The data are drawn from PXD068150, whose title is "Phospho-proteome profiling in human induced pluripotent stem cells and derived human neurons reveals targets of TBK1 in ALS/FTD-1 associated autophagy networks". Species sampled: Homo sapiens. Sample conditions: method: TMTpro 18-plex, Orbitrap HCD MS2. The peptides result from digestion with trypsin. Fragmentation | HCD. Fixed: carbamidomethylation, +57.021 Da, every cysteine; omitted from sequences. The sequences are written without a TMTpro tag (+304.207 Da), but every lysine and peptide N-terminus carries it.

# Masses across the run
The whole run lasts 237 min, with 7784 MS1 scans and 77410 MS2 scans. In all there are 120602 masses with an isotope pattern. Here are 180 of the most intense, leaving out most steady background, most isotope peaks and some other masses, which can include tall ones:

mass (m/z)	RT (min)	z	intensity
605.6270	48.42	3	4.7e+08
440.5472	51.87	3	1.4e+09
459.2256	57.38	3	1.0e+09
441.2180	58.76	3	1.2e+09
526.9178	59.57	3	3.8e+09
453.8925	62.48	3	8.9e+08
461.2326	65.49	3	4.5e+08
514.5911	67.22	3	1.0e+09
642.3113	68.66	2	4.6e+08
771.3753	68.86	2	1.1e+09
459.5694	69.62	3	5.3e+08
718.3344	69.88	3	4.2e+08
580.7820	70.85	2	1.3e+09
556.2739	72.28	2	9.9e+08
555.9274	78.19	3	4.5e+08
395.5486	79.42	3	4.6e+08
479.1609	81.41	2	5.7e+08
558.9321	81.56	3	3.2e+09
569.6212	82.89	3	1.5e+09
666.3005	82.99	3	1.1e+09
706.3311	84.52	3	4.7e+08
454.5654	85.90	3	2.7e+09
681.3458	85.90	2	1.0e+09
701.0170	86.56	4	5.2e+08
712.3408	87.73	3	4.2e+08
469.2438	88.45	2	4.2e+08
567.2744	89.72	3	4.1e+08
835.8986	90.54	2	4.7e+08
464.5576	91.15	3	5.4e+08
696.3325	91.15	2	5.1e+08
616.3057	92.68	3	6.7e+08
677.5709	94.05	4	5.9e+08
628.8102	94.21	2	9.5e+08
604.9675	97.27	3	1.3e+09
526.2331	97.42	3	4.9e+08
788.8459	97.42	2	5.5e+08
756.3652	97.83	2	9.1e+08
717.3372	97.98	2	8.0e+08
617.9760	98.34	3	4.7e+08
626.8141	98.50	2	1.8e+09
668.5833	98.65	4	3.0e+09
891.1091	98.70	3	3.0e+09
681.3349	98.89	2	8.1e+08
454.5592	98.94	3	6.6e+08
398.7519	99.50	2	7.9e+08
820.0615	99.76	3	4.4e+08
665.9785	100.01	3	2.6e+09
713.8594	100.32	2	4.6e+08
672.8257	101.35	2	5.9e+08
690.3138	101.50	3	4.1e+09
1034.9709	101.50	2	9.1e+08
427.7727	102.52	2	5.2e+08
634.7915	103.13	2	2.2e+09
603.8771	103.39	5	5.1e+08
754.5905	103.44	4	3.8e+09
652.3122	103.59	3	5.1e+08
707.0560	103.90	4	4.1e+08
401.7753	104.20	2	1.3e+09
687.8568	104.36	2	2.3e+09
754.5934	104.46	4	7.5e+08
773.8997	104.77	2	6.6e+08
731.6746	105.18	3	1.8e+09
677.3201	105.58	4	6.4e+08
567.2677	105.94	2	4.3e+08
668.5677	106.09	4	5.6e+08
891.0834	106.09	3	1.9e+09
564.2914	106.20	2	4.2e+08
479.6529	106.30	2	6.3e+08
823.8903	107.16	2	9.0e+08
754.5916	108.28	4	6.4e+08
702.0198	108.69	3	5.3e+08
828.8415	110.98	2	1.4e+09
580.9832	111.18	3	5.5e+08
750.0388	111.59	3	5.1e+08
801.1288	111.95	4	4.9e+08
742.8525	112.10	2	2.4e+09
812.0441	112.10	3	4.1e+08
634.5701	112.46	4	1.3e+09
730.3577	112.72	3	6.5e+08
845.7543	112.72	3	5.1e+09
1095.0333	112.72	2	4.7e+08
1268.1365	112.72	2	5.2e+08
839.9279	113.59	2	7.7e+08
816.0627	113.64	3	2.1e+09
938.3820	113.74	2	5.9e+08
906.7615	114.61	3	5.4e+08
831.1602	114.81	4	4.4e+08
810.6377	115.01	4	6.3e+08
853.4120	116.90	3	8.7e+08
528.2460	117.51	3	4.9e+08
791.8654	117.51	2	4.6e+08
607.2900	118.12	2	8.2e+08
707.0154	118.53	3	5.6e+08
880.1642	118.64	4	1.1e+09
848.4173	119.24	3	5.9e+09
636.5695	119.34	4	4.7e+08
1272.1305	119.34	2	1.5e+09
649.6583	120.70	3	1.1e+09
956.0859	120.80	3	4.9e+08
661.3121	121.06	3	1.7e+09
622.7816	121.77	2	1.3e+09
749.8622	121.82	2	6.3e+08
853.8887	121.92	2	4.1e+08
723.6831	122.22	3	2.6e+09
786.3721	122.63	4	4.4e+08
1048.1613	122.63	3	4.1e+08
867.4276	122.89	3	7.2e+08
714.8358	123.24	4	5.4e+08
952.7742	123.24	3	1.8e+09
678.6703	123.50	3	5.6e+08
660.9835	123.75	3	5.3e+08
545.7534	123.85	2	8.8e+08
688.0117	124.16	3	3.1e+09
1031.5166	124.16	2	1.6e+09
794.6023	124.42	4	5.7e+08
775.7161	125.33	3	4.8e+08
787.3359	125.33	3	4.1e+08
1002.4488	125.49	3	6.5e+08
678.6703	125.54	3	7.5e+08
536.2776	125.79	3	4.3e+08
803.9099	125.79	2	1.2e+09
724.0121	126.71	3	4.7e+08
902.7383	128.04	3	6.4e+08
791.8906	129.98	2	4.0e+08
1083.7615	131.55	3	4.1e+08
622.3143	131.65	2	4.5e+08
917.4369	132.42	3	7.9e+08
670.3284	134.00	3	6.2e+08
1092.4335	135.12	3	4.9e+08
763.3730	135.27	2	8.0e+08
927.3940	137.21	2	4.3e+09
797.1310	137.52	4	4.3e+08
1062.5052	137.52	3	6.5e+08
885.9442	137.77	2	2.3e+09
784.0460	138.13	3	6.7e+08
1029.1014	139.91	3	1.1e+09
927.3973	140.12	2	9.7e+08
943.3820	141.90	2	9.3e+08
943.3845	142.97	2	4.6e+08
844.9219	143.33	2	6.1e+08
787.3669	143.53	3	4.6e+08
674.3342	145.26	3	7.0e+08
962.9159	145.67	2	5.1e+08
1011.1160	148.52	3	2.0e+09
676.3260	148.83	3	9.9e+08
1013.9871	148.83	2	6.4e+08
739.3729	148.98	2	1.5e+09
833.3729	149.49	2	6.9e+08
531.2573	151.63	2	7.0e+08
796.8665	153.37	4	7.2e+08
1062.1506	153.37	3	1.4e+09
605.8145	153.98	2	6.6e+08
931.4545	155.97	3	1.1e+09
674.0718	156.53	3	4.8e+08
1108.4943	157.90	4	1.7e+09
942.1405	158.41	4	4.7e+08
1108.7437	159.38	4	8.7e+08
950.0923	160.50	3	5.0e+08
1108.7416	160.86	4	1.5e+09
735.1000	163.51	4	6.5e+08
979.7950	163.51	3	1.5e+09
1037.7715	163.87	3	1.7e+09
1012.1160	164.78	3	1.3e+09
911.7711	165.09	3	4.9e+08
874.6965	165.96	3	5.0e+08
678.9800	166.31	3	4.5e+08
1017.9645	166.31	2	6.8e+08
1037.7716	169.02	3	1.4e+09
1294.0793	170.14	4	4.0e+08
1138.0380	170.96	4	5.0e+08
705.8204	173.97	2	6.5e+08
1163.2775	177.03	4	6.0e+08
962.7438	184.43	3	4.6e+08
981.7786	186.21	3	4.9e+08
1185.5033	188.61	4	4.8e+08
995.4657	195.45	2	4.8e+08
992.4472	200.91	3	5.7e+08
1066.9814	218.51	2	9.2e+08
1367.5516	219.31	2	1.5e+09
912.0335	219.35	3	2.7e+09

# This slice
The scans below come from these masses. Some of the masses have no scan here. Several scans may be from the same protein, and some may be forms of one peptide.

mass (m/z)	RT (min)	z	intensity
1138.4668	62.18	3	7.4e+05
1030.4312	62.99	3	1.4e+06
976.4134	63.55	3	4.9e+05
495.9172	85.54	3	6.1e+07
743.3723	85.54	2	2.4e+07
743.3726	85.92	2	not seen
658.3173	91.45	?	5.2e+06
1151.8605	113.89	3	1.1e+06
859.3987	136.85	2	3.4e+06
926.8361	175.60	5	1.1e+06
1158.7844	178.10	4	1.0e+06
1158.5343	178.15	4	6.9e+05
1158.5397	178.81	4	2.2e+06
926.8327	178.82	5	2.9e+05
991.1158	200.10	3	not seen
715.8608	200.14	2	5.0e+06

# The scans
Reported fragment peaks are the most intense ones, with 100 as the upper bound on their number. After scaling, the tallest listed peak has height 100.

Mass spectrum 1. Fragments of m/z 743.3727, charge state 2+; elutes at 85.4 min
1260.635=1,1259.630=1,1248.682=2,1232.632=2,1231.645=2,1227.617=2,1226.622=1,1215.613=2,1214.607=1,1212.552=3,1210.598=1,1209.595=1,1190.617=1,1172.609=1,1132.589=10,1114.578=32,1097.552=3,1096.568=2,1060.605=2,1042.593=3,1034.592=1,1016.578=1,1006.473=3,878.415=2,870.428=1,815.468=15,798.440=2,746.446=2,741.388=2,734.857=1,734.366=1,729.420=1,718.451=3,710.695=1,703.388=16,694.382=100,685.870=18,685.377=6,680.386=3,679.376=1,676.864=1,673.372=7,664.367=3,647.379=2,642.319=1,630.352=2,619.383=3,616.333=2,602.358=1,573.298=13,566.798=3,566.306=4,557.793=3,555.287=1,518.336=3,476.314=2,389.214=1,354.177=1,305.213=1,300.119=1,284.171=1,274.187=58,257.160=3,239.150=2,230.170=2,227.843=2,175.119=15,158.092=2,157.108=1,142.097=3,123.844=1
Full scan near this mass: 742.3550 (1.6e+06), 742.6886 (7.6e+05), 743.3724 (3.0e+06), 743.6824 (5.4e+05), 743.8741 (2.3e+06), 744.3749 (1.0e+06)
First choice: GREVS(ph)PSDVR
How sure: 99%
Protein: Protein ELYS (AHCTF1, Q8WYP5)
Fragment matches: 157.108 y1-H2O | 158.092 y1-NH3 | 175.119 y1 | 257.160 y2-NH3 | 274.187 y2 | 300.119 PSD internal | 305.213 intact tag | 389.214 y3 | 518.336 b2 | 555.287 y5-H2O | 557.793 b8-H3PO4++ | 573.298 y5 | 619.383 a3 | 630.352 b3-NH3 | 642.319 y6-H3PO4 | 647.379 b3 | 694.382 precursor-H3PO4++ | 718.451 a4 | 729.420 b4-NH3 | 734.366 precursor-H2O++ | 734.857 precursor-NH3++ | 741.388 y7-H3PO4 | 746.446 b4 | 815.468 b5-H3PO4 | 870.428 y8-H3PO4 | 1114.578 b8-H3PO4 | 1212.552 b8

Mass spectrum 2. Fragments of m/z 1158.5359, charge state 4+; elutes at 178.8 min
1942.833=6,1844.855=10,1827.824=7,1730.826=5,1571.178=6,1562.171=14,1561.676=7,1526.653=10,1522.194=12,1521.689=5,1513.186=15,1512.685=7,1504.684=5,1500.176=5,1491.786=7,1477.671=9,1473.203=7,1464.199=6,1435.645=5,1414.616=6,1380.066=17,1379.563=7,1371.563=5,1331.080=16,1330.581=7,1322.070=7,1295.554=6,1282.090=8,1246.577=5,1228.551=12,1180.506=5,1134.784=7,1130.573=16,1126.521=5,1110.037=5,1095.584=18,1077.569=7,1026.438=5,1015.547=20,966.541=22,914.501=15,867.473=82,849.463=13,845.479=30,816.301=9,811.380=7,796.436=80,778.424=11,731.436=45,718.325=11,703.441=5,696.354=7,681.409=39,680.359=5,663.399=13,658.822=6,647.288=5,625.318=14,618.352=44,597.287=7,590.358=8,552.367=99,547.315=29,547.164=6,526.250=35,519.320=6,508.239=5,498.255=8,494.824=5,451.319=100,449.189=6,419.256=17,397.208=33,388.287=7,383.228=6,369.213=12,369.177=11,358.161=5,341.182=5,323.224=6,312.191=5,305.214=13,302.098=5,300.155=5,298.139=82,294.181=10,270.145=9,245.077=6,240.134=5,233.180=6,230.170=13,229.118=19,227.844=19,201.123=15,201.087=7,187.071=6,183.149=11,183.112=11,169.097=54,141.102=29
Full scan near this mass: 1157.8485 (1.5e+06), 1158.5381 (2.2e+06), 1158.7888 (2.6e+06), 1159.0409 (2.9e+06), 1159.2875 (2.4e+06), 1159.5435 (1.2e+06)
First choice: NQALNSTN(deam)GELNADDPT(ph)AGHSNAPIT(ph)APAEVEVADETK
How sure: 65%
Also possible: NQALNSTNGELN(deam)ADDPT(ph)AGHSNAPIT(ph)APAEVEVADETK [10%]; NQALNSTNGELNADDPT(ph)AGHSN(deam)APIT(ph)APAEVEVADETK [5%]
Protein: Casein kinase I isoform gamma-2 (CSNK1G2, P78368), if the peptide is right
Fragment matches (top candidate): 141.102 AP-CO internal | 169.097 AP internal | 187.071 GE internal | 201.087 AE internal | 201.123 EV-CO internal | 229.118 EV internal | 240.134 APA internal | 245.077 DE internal | 298.139 PAE internal | 300.155 GEL internal | 302.098 N(deam)GE internal | 305.214 intact tag | 358.161 EVE internal | 369.177 APAE internal | 397.208 PAEV internal | 419.256 b1 | 451.319 y1 | 519.320 a2 | 526.250 PAEVE internal | 547.315 b2 | 552.367 y2 | 590.358 a3 | 618.352 b3 | 625.318 PAEVEV internal | 663.399 y3-H2O | 681.409 y3 | 703.441 a4 | 731.436 b4 | 778.424 y4-H2O | 796.436 y4 | 845.479 b5 | 849.463 y5-H2O | 867.473 y5 | 914.501 b6-H2O | 966.541 y6 | 1015.547 b7-H2O | 1077.569 y7-H2O | 1095.584 y7 | 1130.573 b8-H2O | 1295.554 b22-NH3++ | 1330.581 b23-H2O++ | 1331.080 b23-NH3++ | 1435.645 b25-H2O++ | 1491.786 y11 | 1500.176 y25++ | 1521.689 b27-H3PO4++ | 1522.194 b27-H3PO4++ isotope | 1526.653 b26-NH3++ | 1561.676 b27-H2O++ | 1562.171 b27-NH3++ | 1730.826 b14-NH3 | 1844.855 b15-H2O

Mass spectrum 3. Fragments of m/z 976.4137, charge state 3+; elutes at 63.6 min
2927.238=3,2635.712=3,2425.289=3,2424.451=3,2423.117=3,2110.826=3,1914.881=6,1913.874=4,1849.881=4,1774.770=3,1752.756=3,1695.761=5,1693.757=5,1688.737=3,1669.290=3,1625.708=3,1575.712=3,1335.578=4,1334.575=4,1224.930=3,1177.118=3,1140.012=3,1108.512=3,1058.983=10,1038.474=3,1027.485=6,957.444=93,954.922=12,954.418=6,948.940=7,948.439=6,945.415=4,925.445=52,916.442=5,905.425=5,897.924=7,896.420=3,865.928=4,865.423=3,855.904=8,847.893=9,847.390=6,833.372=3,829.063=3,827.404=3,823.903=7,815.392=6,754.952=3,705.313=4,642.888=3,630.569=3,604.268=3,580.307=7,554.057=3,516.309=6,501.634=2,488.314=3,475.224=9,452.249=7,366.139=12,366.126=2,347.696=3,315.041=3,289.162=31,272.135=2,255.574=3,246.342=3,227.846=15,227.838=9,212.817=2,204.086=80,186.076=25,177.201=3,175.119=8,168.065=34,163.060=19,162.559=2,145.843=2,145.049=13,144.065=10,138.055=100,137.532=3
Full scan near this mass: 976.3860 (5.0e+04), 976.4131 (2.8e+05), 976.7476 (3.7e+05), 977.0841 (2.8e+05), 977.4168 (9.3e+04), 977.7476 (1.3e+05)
First choice: M(ox)QPSN(HexNAc2Hex5)QTEADNR
How sure: 90%
Protein: Polycystin-2 (PKD2, Q13563)
Fragment matches: 138.055 ox HexNAc fragment | 144.065 ox HexNAc fragment | 168.065 ox HexNAc-2H2O | 175.119 y1 | 186.076 ox HexNAc-H2O | 204.086 ox HexNAc | 272.135 y2-NH3 | 289.162 y2 | 366.139 ox HexHexNAc | 452.249 b1 | 475.224 y4 | 516.309 b2-CH4SO | 580.307 b2 | 604.268 y5 | 705.313 y6 | 833.372 y7 | 855.904 Y0++ | 957.444 Y1++ | 1058.983 Y2++ | 1140.012 Y3++ | 1913.874 Y1 | 1914.881 Y1 isotope | 2927.238 precursor

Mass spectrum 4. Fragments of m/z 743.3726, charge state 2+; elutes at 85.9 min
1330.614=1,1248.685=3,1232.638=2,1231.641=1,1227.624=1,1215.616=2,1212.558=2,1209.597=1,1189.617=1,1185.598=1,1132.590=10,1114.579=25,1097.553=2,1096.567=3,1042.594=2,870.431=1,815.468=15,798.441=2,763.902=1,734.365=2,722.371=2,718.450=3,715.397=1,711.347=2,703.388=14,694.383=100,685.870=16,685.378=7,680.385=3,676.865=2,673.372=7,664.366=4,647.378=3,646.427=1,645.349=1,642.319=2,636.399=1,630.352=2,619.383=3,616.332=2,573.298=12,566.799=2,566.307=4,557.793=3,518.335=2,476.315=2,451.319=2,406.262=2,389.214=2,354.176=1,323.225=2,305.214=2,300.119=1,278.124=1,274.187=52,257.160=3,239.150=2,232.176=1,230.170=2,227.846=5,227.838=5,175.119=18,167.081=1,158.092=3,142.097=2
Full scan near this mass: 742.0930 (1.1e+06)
Same precursor as scan 1. Shared peaks include scan 1's b2, b3, b8, y1, y2, y3 and y5.
First choice: GREVS(ph)PSDVR
How sure: 99%
Protein: Protein ELYS (AHCTF1, Q8WYP5)
Fragment matches: 158.092 y1-NH3 | 175.119 y1 | 257.160 y2-NH3 | 274.187 y2 | 300.119 PSD internal | 305.214 intact tag | 389.214 y3 | 518.335 b2 | 557.793 b8-H3PO4++ | 573.298 y5 | 619.383 a3 | 630.352 b3-NH3 | 642.319 y6-H3PO4 | 647.378 b3 | 694.383 precursor-H3PO4++ | 734.365 precursor-H2O++ | 815.468 b5-H3PO4 | 870.431 y8-H3PO4 | 1114.579 b8-H3PO4 | 1212.558 b8

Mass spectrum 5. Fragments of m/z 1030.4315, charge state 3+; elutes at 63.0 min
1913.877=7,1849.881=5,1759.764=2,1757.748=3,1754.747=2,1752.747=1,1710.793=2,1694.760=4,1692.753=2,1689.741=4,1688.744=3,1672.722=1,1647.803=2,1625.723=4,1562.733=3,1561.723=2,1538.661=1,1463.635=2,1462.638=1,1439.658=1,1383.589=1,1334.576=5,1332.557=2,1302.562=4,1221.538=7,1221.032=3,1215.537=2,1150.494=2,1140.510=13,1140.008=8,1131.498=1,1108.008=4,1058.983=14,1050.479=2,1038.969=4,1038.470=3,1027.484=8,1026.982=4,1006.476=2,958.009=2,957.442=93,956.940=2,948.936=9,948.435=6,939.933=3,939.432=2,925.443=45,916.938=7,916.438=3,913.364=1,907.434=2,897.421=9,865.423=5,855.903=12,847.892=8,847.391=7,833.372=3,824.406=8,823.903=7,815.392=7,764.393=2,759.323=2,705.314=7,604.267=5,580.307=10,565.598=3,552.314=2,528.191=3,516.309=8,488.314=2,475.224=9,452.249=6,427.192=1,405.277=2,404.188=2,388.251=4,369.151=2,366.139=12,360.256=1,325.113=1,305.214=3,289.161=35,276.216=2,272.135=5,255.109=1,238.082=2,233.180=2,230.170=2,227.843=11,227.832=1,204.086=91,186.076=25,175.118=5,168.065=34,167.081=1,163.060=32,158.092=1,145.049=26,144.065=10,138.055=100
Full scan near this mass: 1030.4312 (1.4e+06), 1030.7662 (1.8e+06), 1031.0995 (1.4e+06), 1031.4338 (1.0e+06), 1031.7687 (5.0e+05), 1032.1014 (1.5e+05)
First choice: M(ox)QPSN(HexNAc2Hex6)QTEADNR
How sure: 90%
Protein: Polycystin-2 (PKD2, Q13563)
Fragment matches: 138.055 ox HexNAc fragment | 144.065 ox HexNAc fragment | 158.092 y1-NH3 | 168.065 ox HexNAc-2H2O | 175.118 y1 | 186.076 ox HexNAc-H2O | 204.086 ox HexNAc | 272.135 y2-NH3 | 289.161 y2 | 305.214 intact tag | 366.139 ox HexHexNAc | 404.188 y3 | 427.192 QPSN internal | 452.249 b1 | 475.224 y4 | 516.309 b2-CH4SO | 528.191 ox Hex2HexNAc | 552.314 a2 | 580.307 b2 | 604.267 y5 | 705.314 y6 | 764.393 b4 | 833.372 y7 | 855.903 Y0++ | 957.442 Y1++ | 1058.983 Y2++ | 1131.498 y10 | 1140.008 Y3++ | 1140.510 Y3++ isotope | 1221.032 Y4++ | 1221.538 Y4++ isotope | 1710.793 Y0 | 1913.877 Y1

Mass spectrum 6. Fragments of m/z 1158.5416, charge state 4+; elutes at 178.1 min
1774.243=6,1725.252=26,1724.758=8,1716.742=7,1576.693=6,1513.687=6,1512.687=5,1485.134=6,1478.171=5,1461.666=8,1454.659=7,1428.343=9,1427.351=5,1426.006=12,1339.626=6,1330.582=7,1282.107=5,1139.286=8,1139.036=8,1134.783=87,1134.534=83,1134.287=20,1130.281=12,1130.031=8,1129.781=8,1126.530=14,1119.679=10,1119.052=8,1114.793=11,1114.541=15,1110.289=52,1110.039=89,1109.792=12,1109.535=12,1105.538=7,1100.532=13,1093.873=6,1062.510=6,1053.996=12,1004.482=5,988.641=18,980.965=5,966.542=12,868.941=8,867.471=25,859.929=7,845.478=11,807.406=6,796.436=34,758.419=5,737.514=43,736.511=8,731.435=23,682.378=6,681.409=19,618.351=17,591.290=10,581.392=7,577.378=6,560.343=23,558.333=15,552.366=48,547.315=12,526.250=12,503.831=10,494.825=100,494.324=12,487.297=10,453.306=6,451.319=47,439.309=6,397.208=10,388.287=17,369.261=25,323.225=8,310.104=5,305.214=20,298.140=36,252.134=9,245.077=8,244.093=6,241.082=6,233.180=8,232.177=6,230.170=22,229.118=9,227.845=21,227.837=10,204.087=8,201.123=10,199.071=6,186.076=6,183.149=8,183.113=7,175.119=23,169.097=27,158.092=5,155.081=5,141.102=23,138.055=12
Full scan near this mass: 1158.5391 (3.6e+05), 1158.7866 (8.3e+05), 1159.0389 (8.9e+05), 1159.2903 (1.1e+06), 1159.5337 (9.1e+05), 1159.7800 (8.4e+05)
First choice: NQALNS(ph)T(ph)N(deam)GELNADDPTAGHSNAPITAPAEVEVADETK
How sure: 25%
Also possible: NQALNS(ph)TNGELNADDPTAGHS(ph)NAPITAPAEVEVADETK with an M+1 precursor [15%]; NQALNS(ph)T(ph)NGELNADDPTAGHSNAPITAPAEVEVADETK with an M+1 precursor [10%]; NQALNS(ph)TNGELNADDPT(ph)AGHSNAPITAPAEVEVADETK with an M+1 precursor [5%]
Protein: Casein kinase I isoform gamma-2 (CSNK1G2, P78368), if the peptide is right
Fragment matches (top candidate): 305.214 intact tag | 451.319 y1 | 547.315 b2 | 552.366 y2 | 618.351 b3 | 681.409 y3 | 731.435 b4 | 796.436 y4 | 845.478 b5 | 867.471 y5 | 966.542 y6 | 1330.582 b23-H3PO4++

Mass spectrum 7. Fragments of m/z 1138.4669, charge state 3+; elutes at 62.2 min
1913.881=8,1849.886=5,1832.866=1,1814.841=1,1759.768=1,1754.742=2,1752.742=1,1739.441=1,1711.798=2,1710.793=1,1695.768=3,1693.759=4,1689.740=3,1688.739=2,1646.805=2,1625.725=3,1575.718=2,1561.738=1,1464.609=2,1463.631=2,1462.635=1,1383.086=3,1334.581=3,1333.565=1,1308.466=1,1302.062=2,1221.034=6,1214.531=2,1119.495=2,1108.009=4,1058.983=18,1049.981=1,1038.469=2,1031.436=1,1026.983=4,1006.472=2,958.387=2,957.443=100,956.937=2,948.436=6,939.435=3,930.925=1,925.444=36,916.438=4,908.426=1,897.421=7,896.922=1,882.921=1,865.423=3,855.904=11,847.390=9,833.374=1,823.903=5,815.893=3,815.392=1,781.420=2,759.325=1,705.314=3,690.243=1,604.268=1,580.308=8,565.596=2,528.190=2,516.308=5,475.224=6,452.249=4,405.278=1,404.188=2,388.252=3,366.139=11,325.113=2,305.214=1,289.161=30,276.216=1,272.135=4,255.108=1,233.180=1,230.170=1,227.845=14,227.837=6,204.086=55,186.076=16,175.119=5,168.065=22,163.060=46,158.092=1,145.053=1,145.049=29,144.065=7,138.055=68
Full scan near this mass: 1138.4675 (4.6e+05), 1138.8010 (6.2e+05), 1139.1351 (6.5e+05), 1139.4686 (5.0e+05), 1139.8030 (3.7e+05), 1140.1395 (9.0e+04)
First choice: M(ox)QPSN(HexNAc2Hex8)QTEADNR
How sure: 90%
Protein: Polycystin-2 (PKD2, Q13563)
Fragment matches: 138.055 ox HexNAc fragment | 144.065 ox HexNAc fragment | 158.092 y1-NH3 | 168.065 ox HexNAc-2H2O | 175.119 y1 | 186.076 ox HexNAc-H2O | 204.086 ox HexNAc | 272.135 y2-NH3 | 289.161 y2 | 305.214 intact tag | 366.139 ox HexHexNAc | 404.188 y3 | 452.249 b1 | 475.224 y4 | 516.308 b2-CH4SO | 528.190 ox Hex2HexNAc | 580.308 b2 | 604.268 y5 | 705.314 y6 | 833.374 y7 | 855.904 Y0++ | 957.443 Y1++ | 1058.983 Y2++ | 1221.034 Y4++ | 1302.062 Y5++ | 1710.793 Y0 | 1711.798 Y0 isotope | 1913.881 Y1

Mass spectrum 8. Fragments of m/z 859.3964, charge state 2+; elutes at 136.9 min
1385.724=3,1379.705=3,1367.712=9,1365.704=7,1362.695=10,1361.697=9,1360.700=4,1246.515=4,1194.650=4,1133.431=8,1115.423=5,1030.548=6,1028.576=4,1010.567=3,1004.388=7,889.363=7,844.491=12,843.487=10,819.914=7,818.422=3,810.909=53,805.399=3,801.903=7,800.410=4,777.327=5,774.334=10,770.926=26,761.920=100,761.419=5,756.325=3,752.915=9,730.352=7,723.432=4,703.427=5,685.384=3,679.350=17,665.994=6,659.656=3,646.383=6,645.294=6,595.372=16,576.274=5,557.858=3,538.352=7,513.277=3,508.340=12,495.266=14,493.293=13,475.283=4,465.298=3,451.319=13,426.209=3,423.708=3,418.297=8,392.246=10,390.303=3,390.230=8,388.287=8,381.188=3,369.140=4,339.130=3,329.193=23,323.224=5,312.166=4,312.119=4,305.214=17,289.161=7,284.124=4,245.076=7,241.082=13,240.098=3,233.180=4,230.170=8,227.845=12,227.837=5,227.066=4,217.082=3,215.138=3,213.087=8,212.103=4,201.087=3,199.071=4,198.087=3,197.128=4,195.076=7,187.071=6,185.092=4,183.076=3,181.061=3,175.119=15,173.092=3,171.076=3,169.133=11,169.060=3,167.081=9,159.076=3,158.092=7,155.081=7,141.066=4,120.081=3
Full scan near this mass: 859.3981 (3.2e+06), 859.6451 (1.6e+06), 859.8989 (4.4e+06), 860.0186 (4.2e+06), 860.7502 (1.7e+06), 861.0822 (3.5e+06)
First choice: STPLAS(ph)PS(ph)PSPGR
How sure: 55%
Also possible: STPLAS(ph)PSPS(ph)PGR [45%]
Localization is not certain.
Protein: Protein ELYS (AHCTF1, Q8WYP5)
Fragment matches (top candidate): 158.092 y1-NH3 | 175.119 y1 | 305.214 intact tag | 312.166 y3-NH3 | 329.193 y3 | 392.246 b1 | 465.298 a2 | 475.283 b2-H2O | 493.293 b2 | 495.266 y5-H2O | 513.277 y5 | 679.350 y7-H3PO4 | 703.427 b4 | 777.327 y7 | 843.487 b6-H3PO4

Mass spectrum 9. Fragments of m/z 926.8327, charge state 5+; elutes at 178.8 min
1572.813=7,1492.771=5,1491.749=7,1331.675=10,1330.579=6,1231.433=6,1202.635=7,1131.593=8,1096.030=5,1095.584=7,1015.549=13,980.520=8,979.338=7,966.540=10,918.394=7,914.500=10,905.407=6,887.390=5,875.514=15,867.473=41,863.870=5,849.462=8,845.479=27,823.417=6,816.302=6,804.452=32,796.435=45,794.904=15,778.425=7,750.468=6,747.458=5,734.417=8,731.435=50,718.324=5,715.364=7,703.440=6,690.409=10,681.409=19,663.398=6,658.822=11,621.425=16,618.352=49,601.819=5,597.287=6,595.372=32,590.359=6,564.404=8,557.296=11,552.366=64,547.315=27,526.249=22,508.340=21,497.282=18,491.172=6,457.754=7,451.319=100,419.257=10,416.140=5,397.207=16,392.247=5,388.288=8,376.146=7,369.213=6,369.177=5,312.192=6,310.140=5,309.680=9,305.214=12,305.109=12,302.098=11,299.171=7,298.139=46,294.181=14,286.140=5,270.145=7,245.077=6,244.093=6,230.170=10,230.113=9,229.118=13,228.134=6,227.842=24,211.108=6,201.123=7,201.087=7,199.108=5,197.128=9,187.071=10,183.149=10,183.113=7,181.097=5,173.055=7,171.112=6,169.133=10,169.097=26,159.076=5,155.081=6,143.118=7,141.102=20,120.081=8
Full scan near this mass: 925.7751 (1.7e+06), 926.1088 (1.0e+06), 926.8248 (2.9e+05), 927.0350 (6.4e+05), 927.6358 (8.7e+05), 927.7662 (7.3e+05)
First choice: NQALNS(ph)TNGELNADDPTAGHS(ph)NAPITAPAEVEVADETK
How sure: 40%
Also possible: NQALNS(ph)TNGELNADDPT(ph)AGHSNAPITAPAEVEVADETK [20%]; NQALNS(ph)TNGELNADDPTAGHSNAPIT(ph)APAEVEVADETK [20%]
Localization is not certain.
Protein: Casein kinase I isoform gamma-2 (CSNK1G2, P78368)
Fragment matches (top candidate): 230.113 TAG internal | 270.145 PTA internal | 286.140 VAD internal | 294.181 PIT-H2O internal | 298.139 PAE internal | 299.171 ALN internal | 302.098 ADD internal | 305.214 intact tag | 312.192 PIT internal | 369.177 APAE internal | 397.207 PAEV internal | 416.140 NADD internal | 419.257 b1 | 451.319 y1 | 526.249 PAEVE internal | 547.315 b2 | 552.366 y2 | 590.359 a3 | 618.352 b3 | 663.398 y3-H2O | 681.409 y3 | 703.440 a4 | 731.435 b4 | 778.425 y4-H2O | 796.435 y4 | 845.479 b5 | 849.462 y5-H2O | 867.473 y5 | 914.500 b6-H3PO4 | 966.540 y6 | 1015.549 b7-H3PO4 | 1095.584 y7

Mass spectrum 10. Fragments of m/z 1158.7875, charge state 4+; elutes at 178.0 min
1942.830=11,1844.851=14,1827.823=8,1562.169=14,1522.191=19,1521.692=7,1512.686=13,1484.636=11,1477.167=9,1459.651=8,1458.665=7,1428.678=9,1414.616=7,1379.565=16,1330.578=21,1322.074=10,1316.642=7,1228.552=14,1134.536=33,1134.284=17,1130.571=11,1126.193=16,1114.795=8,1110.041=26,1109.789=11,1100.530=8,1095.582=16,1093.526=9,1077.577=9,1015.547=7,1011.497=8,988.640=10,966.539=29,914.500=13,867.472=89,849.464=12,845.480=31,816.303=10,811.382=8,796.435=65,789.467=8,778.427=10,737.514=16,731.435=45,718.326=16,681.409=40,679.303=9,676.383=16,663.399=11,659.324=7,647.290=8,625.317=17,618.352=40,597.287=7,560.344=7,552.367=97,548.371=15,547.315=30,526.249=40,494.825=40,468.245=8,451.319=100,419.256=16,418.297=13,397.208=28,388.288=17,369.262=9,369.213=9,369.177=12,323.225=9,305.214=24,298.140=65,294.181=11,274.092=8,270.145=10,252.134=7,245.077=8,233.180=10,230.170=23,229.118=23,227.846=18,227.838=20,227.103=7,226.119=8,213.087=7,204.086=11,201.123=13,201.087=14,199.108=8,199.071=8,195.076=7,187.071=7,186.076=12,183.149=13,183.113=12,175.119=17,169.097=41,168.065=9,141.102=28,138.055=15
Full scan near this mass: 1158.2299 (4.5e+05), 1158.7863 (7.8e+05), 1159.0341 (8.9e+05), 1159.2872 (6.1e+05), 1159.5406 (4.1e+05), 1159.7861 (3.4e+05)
First choice: NQALNS(ph)T(ph)N(deam)GELNADDPTAGHSNAPITAPAEVEVADETK with an M+1 precursor
How sure: 65%
Also possible: NQALNS(ph)T(ph)NGELN(deam)ADDPTAGHSNAPITAPAEVEVADETK with an M+1 precursor [15%]; NQALNS(ph)T(ph)NGELNADDPTAGHSN(deam)APITAPAEVEVADETK with an M+1 precursor [10%]
Protein: Casein kinase I isoform gamma-2 (CSNK1G2, P78368)
Fragment matches (top candidate): 141.102 AP-CO internal | 169.097 AP internal | 187.071 GE internal | 199.108 PT internal | 201.087 AE internal | 201.123 EV-CO internal | 213.087 DP internal | 229.118 EV internal | 245.077 DE internal | 252.134 PTA-H2O internal | 270.145 PTA internal | 298.140 PAE internal | 305.214 intact tag | 369.177 APAE internal | 397.208 PAEV internal | 419.256 b1 | 451.319 y1 | 526.249 PAEVE internal | 547.315 b2 | 552.367 y2 | 618.352 b3 | 625.317 PAEVEV internal | 663.399 y3-H2O | 681.409 y3 | 731.435 b4 | 778.427 y4-H2O | 796.435 y4 | 845.480 b5 | 849.464 y5-H2O | 867.472 y5 | 914.500 b6-H3PO4 | 966.539 y6 | 1077.577 y7-H2O | 1095.582 y7 | 1330.578 b23-H3PO4++ | 1379.565 b23++ | 1484.636 b25++ | 1521.692 b27-H3PO4++ | 1522.191 b27-H3PO4++ isotope | 1562.169 b27-NH3++ | 1844.851 y33-H3PO4++

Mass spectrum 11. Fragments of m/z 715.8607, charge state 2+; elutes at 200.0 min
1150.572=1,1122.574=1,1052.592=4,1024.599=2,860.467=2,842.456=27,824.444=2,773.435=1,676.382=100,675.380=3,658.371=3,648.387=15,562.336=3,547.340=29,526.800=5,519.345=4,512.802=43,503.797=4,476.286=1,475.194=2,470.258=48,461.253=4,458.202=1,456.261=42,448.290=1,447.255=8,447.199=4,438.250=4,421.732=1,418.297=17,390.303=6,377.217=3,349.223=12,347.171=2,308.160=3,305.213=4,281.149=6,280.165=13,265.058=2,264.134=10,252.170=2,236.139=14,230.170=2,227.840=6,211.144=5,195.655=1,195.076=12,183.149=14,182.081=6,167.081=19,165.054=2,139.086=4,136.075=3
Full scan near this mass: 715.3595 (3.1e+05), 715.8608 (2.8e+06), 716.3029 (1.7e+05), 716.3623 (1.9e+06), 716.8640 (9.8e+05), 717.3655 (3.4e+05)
First choice: IEEPS(ph)PIVY
How sure: 99%
Protein: Protein ELYS (AHCTF1, Q8WYP5)
Fragment matches: 136.075 immonium Y | 182.081 y1 | 183.149 PI-CO internal | 211.144 PI internal | 265.058 PS(ph) internal | 281.149 y2 | 305.213 intact tag | 390.303 a1 | 418.297 b1 | 475.194 PS(ph)PI internal | 519.345 a2 | 547.340 b2 | 648.387 a3 | 658.371 b3-H2O | 676.382 b3 | 773.435 b4 | 842.456 b5-H3PO4 | 1052.592 b7-H3PO4 | 1122.574 a7 | 1150.572 b7

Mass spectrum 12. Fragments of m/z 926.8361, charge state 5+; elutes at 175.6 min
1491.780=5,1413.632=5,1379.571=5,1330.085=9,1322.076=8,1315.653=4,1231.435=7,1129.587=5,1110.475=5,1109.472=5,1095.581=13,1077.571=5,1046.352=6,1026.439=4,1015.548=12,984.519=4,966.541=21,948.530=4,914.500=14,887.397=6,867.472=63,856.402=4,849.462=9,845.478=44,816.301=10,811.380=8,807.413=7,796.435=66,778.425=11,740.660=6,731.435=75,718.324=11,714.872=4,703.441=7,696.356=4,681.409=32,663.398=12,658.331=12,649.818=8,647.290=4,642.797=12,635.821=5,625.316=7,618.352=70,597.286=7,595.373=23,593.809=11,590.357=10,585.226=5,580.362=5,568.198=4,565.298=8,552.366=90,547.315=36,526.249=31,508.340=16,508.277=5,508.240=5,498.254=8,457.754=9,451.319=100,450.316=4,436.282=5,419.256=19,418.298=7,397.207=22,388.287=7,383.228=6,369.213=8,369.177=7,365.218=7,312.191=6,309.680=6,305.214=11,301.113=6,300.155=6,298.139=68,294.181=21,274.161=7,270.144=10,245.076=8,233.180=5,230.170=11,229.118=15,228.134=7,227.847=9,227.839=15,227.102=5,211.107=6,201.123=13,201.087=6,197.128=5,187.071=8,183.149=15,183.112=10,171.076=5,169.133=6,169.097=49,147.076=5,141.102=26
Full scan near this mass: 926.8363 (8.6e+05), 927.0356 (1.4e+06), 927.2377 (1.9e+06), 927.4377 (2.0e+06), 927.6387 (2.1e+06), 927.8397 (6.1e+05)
First choice: NQALNS(ph)TNGELNADDPTAGHS(ph)NAPITAPAEVEVADETK
How sure: 55%
Also possible: NQALNS(ph)TNGELNADDPT(ph)AGHSNAPITAPAEVEVADETK [25%]; NQALNS(ph)TNGELNADDPTAGHSNAPIT(ph)APAEVEVADETK [5%]
Localization is not certain.
Protein: Casein kinase I isoform gamma-2 (CSNK1G2, P78368)
Fragment matches (top candidate): 141.102 AP-CO internal | 169.097 AP internal | 187.071 GE internal | 201.087 AE internal | 201.123 EV-CO internal | 211.107 EV-H2O internal | 228.134 LN internal | 229.118 EV internal | 245.076 DE internal | 270.144 PTA internal | 294.181 PIT-H2O internal | 298.139 PAE internal | 300.155 GEL internal | 301.113 NGE internal | 305.214 intact tag | 312.191 PIT internal | 369.177 APAE internal | 383.228 APIT internal | 397.207 PAEV internal | 419.256 b1 | 451.319 y1 | 526.249 PAEVE internal | 547.315 b2 | 552.366 y2 | 590.357 a3 | 618.352 b3 | 625.316 PAEVEV internal | 663.398 y3-H2O | 681.409 y3 | 703.441 a4 | 731.435 b4 | 778.425 y4-H2O | 796.435 y4 | 845.478 b5 | 849.462 y5-H2O | 867.472 y5 | 914.500 b6-H3PO4 | 948.530 y6-H2O | 966.541 y6 | 1015.548 b7-H3PO4 | 1077.571 y7-H2O | 1095.581 y7 | 1129.587 b8-H3PO4 | 1315.653 b10-H3PO4 | 1330.085 b23-H3PO4++ | 1413.632 b10 | 1491.780 y11

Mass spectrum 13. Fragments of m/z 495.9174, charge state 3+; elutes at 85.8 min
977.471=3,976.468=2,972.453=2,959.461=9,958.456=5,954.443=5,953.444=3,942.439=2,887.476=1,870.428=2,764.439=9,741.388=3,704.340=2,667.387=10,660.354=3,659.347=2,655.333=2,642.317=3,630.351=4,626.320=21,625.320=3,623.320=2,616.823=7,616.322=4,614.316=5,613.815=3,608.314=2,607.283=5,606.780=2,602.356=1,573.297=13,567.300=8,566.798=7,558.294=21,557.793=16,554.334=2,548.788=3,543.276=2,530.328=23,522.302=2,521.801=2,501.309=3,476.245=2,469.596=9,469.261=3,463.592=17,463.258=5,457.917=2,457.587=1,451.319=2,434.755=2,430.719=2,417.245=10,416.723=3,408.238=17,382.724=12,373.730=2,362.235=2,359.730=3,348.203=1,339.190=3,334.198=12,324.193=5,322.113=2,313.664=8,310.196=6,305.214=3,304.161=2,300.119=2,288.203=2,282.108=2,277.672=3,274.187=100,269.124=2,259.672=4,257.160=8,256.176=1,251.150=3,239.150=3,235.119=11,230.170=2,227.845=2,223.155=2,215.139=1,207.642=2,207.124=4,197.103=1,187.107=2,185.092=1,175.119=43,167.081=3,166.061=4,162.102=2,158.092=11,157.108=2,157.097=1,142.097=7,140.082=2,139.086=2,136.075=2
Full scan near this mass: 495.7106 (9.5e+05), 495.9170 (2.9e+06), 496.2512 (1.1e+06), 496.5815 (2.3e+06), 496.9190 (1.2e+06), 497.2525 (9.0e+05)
The same neutral mass as scan 4, at another charge and at about the same time. The peaks in common include that scan's y1, y2 and y5.
First choice: GREVS(ph)PSDVR
How sure: 99%
Protein: Protein ELYS (AHCTF1, Q8WYP5)
Fragment matches: 157.097 PS-CO internal | 157.108 y1-H2O | 158.092 y1-NH3 | 167.081 PS-H2O internal | 175.119 y1 | 185.092 PS internal | 256.176 y2-H2O | 257.160 y2-NH3 | 259.672 b2++ | 274.187 y2 | 282.108 PSD-H2O internal | 300.119 PSD internal | 305.214 intact tag | 324.193 b3++ | 362.235 b1 | 373.730 b4++ | 408.238 b5-H3PO4++ | 463.258 precursor-H3PO4+++ | 476.245 y4 | 501.309 b2-NH3 | 557.793 b8-H3PO4++ | 558.294 b8-H3PO4++ isotope | 573.297 y5 | 606.780 b8++ | 630.351 b3-NH3 | 642.317 y6-H3PO4 | 741.388 y7-H3PO4 | 870.428 y8-H3PO4

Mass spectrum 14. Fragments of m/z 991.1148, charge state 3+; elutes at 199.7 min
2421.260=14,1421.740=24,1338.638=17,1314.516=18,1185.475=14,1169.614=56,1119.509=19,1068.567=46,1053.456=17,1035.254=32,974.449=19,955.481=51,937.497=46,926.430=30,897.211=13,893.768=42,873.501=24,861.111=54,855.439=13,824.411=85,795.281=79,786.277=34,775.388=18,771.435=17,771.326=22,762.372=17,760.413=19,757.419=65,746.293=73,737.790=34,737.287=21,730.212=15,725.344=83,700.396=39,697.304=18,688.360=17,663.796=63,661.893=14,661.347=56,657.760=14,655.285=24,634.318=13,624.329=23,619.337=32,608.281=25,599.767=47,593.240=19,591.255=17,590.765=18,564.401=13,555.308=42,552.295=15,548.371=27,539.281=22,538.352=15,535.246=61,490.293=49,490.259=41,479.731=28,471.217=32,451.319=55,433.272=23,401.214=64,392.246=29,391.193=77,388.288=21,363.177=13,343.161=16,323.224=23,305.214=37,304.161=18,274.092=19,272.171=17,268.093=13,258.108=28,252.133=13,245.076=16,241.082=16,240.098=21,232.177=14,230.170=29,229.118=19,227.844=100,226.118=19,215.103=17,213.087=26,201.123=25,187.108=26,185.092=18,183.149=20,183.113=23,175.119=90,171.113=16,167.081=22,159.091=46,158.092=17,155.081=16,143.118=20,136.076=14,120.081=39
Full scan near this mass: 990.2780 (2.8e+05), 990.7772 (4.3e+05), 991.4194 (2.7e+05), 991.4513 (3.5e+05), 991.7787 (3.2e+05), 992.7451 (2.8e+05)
First choice: SM(ox)ADVLGDGGNS(ph)SLTIS(ph)EGPIVSER
How sure: 55%
Also possible: SM(ox)ADVLGDGGNSS(ph)LTIS(ph)EGPIVSER [40%]
Localization is not certain.
Protein: Protein ELYS (AHCTF1, Q8WYP5)
Fragment matches (top candidate): 158.092 y1-NH3 | 175.119 y1 | 304.161 y2 | 305.214 intact tag | 343.161 LGDG internal | 391.193 y3 | 392.246 b1 | 490.259 y4 | 539.281 b2 | 661.347 b4-CH4SO | 700.396 y6 | 725.344 b4 | 757.419 y7 | 760.413 b5-CH4SO | 824.411 b5 | 873.501 b6-CH4SO | 937.497 b6 | 955.481 y9-H3PO4 | 1053.456 y9 | 1068.567 y10-H3PO4 | 1169.614 y11-H3PO4

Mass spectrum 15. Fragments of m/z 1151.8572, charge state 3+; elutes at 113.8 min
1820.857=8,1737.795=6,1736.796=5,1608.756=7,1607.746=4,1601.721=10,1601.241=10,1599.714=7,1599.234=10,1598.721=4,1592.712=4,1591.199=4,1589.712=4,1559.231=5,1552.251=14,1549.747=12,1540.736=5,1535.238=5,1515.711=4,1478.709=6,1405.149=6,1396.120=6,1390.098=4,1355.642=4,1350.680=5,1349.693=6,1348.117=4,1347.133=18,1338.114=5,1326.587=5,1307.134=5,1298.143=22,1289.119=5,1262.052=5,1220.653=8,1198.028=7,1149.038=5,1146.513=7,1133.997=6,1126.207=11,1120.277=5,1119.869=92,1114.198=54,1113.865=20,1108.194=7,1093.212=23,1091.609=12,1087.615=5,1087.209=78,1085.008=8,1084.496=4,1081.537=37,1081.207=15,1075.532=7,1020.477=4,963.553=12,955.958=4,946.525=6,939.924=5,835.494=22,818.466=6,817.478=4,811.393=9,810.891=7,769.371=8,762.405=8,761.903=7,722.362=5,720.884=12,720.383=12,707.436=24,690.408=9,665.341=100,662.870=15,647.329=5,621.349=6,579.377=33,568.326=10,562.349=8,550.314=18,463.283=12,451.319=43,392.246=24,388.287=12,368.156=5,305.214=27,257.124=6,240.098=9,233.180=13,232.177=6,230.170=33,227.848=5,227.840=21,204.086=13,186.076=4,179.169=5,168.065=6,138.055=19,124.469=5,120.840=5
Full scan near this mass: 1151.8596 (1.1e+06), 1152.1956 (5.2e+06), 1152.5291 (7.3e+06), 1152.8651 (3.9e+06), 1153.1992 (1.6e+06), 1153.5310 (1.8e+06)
First choice: no reliable match

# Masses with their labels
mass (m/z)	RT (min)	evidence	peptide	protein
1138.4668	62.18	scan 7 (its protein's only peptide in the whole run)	M(ox)QPSN(HexNAc2Hex8)QTEADNR	PKD2 (rests on one peptide)
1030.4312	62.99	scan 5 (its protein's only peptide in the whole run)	M(ox)QPSN(HexNAc2Hex6)QTEADNR	PKD2 (rests on one peptide)
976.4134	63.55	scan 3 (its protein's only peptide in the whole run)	M(ox)QPSN(HexNAc2Hex5)QTEADNR	PKD2 (rests on one peptide)
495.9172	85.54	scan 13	GREVS(ph)PSDVR	AHCTF1
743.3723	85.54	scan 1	GREVS(ph)PSDVR	AHCTF1
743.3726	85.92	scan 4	GREVS(ph)PSDVR	AHCTF1
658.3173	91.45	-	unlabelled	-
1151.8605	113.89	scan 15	unlabelled	-
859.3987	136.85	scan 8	STPLAS(ph)PS(ph)PSPGR (site uncertain)	AHCTF1
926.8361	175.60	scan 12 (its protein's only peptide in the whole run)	NQALNS(ph)TNGELNADDPTAGHS(ph)NAPITAPAEVEVADETK (site uncertain)	CSNK1G2 (rests on one peptide)
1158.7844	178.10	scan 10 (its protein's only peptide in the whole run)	NQALNS(ph)T(ph)N(deam)GELNADDPTAGHSNAPITAPAEVEVADETK with an M+1 precursor (uncertain)	CSNK1G2 (rests on one peptide)
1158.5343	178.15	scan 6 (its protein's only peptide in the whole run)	NQALNS(ph)T(ph)N(deam)GELNADDPTAGHSNAPITAPAEVEVADETK (only a guess)	CSNK1G2, if the peptide is right (rests on one peptide)
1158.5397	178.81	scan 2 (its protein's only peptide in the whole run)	NQALNSTN(deam)GELNADDPT(ph)AGHSNAPIT(ph)APAEVEVADETK (uncertain)	CSNK1G2, if the peptide is right (rests on one peptide)
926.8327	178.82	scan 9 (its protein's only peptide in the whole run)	NQALNS(ph)TNGELNADDPTAGHS(ph)NAPITAPAEVEVADETK (site uncertain)	CSNK1G2 (rests on one peptide)
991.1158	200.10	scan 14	SM(ox)ADVLGDGGNS(ph)SLTIS(ph)EGPIVSER (site uncertain)	AHCTF1
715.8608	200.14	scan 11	IEEPS(ph)PIVY	AHCTF1

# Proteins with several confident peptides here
- Scans 1, 4, 8, 11, 13 and 14: 4 peptides of Protein ELYS (AHCTF1, Q8WYP5). These scans cover residues 1083-1091, 1209-1221, 1452-1476 and 1940-1949 of its 2266 residues.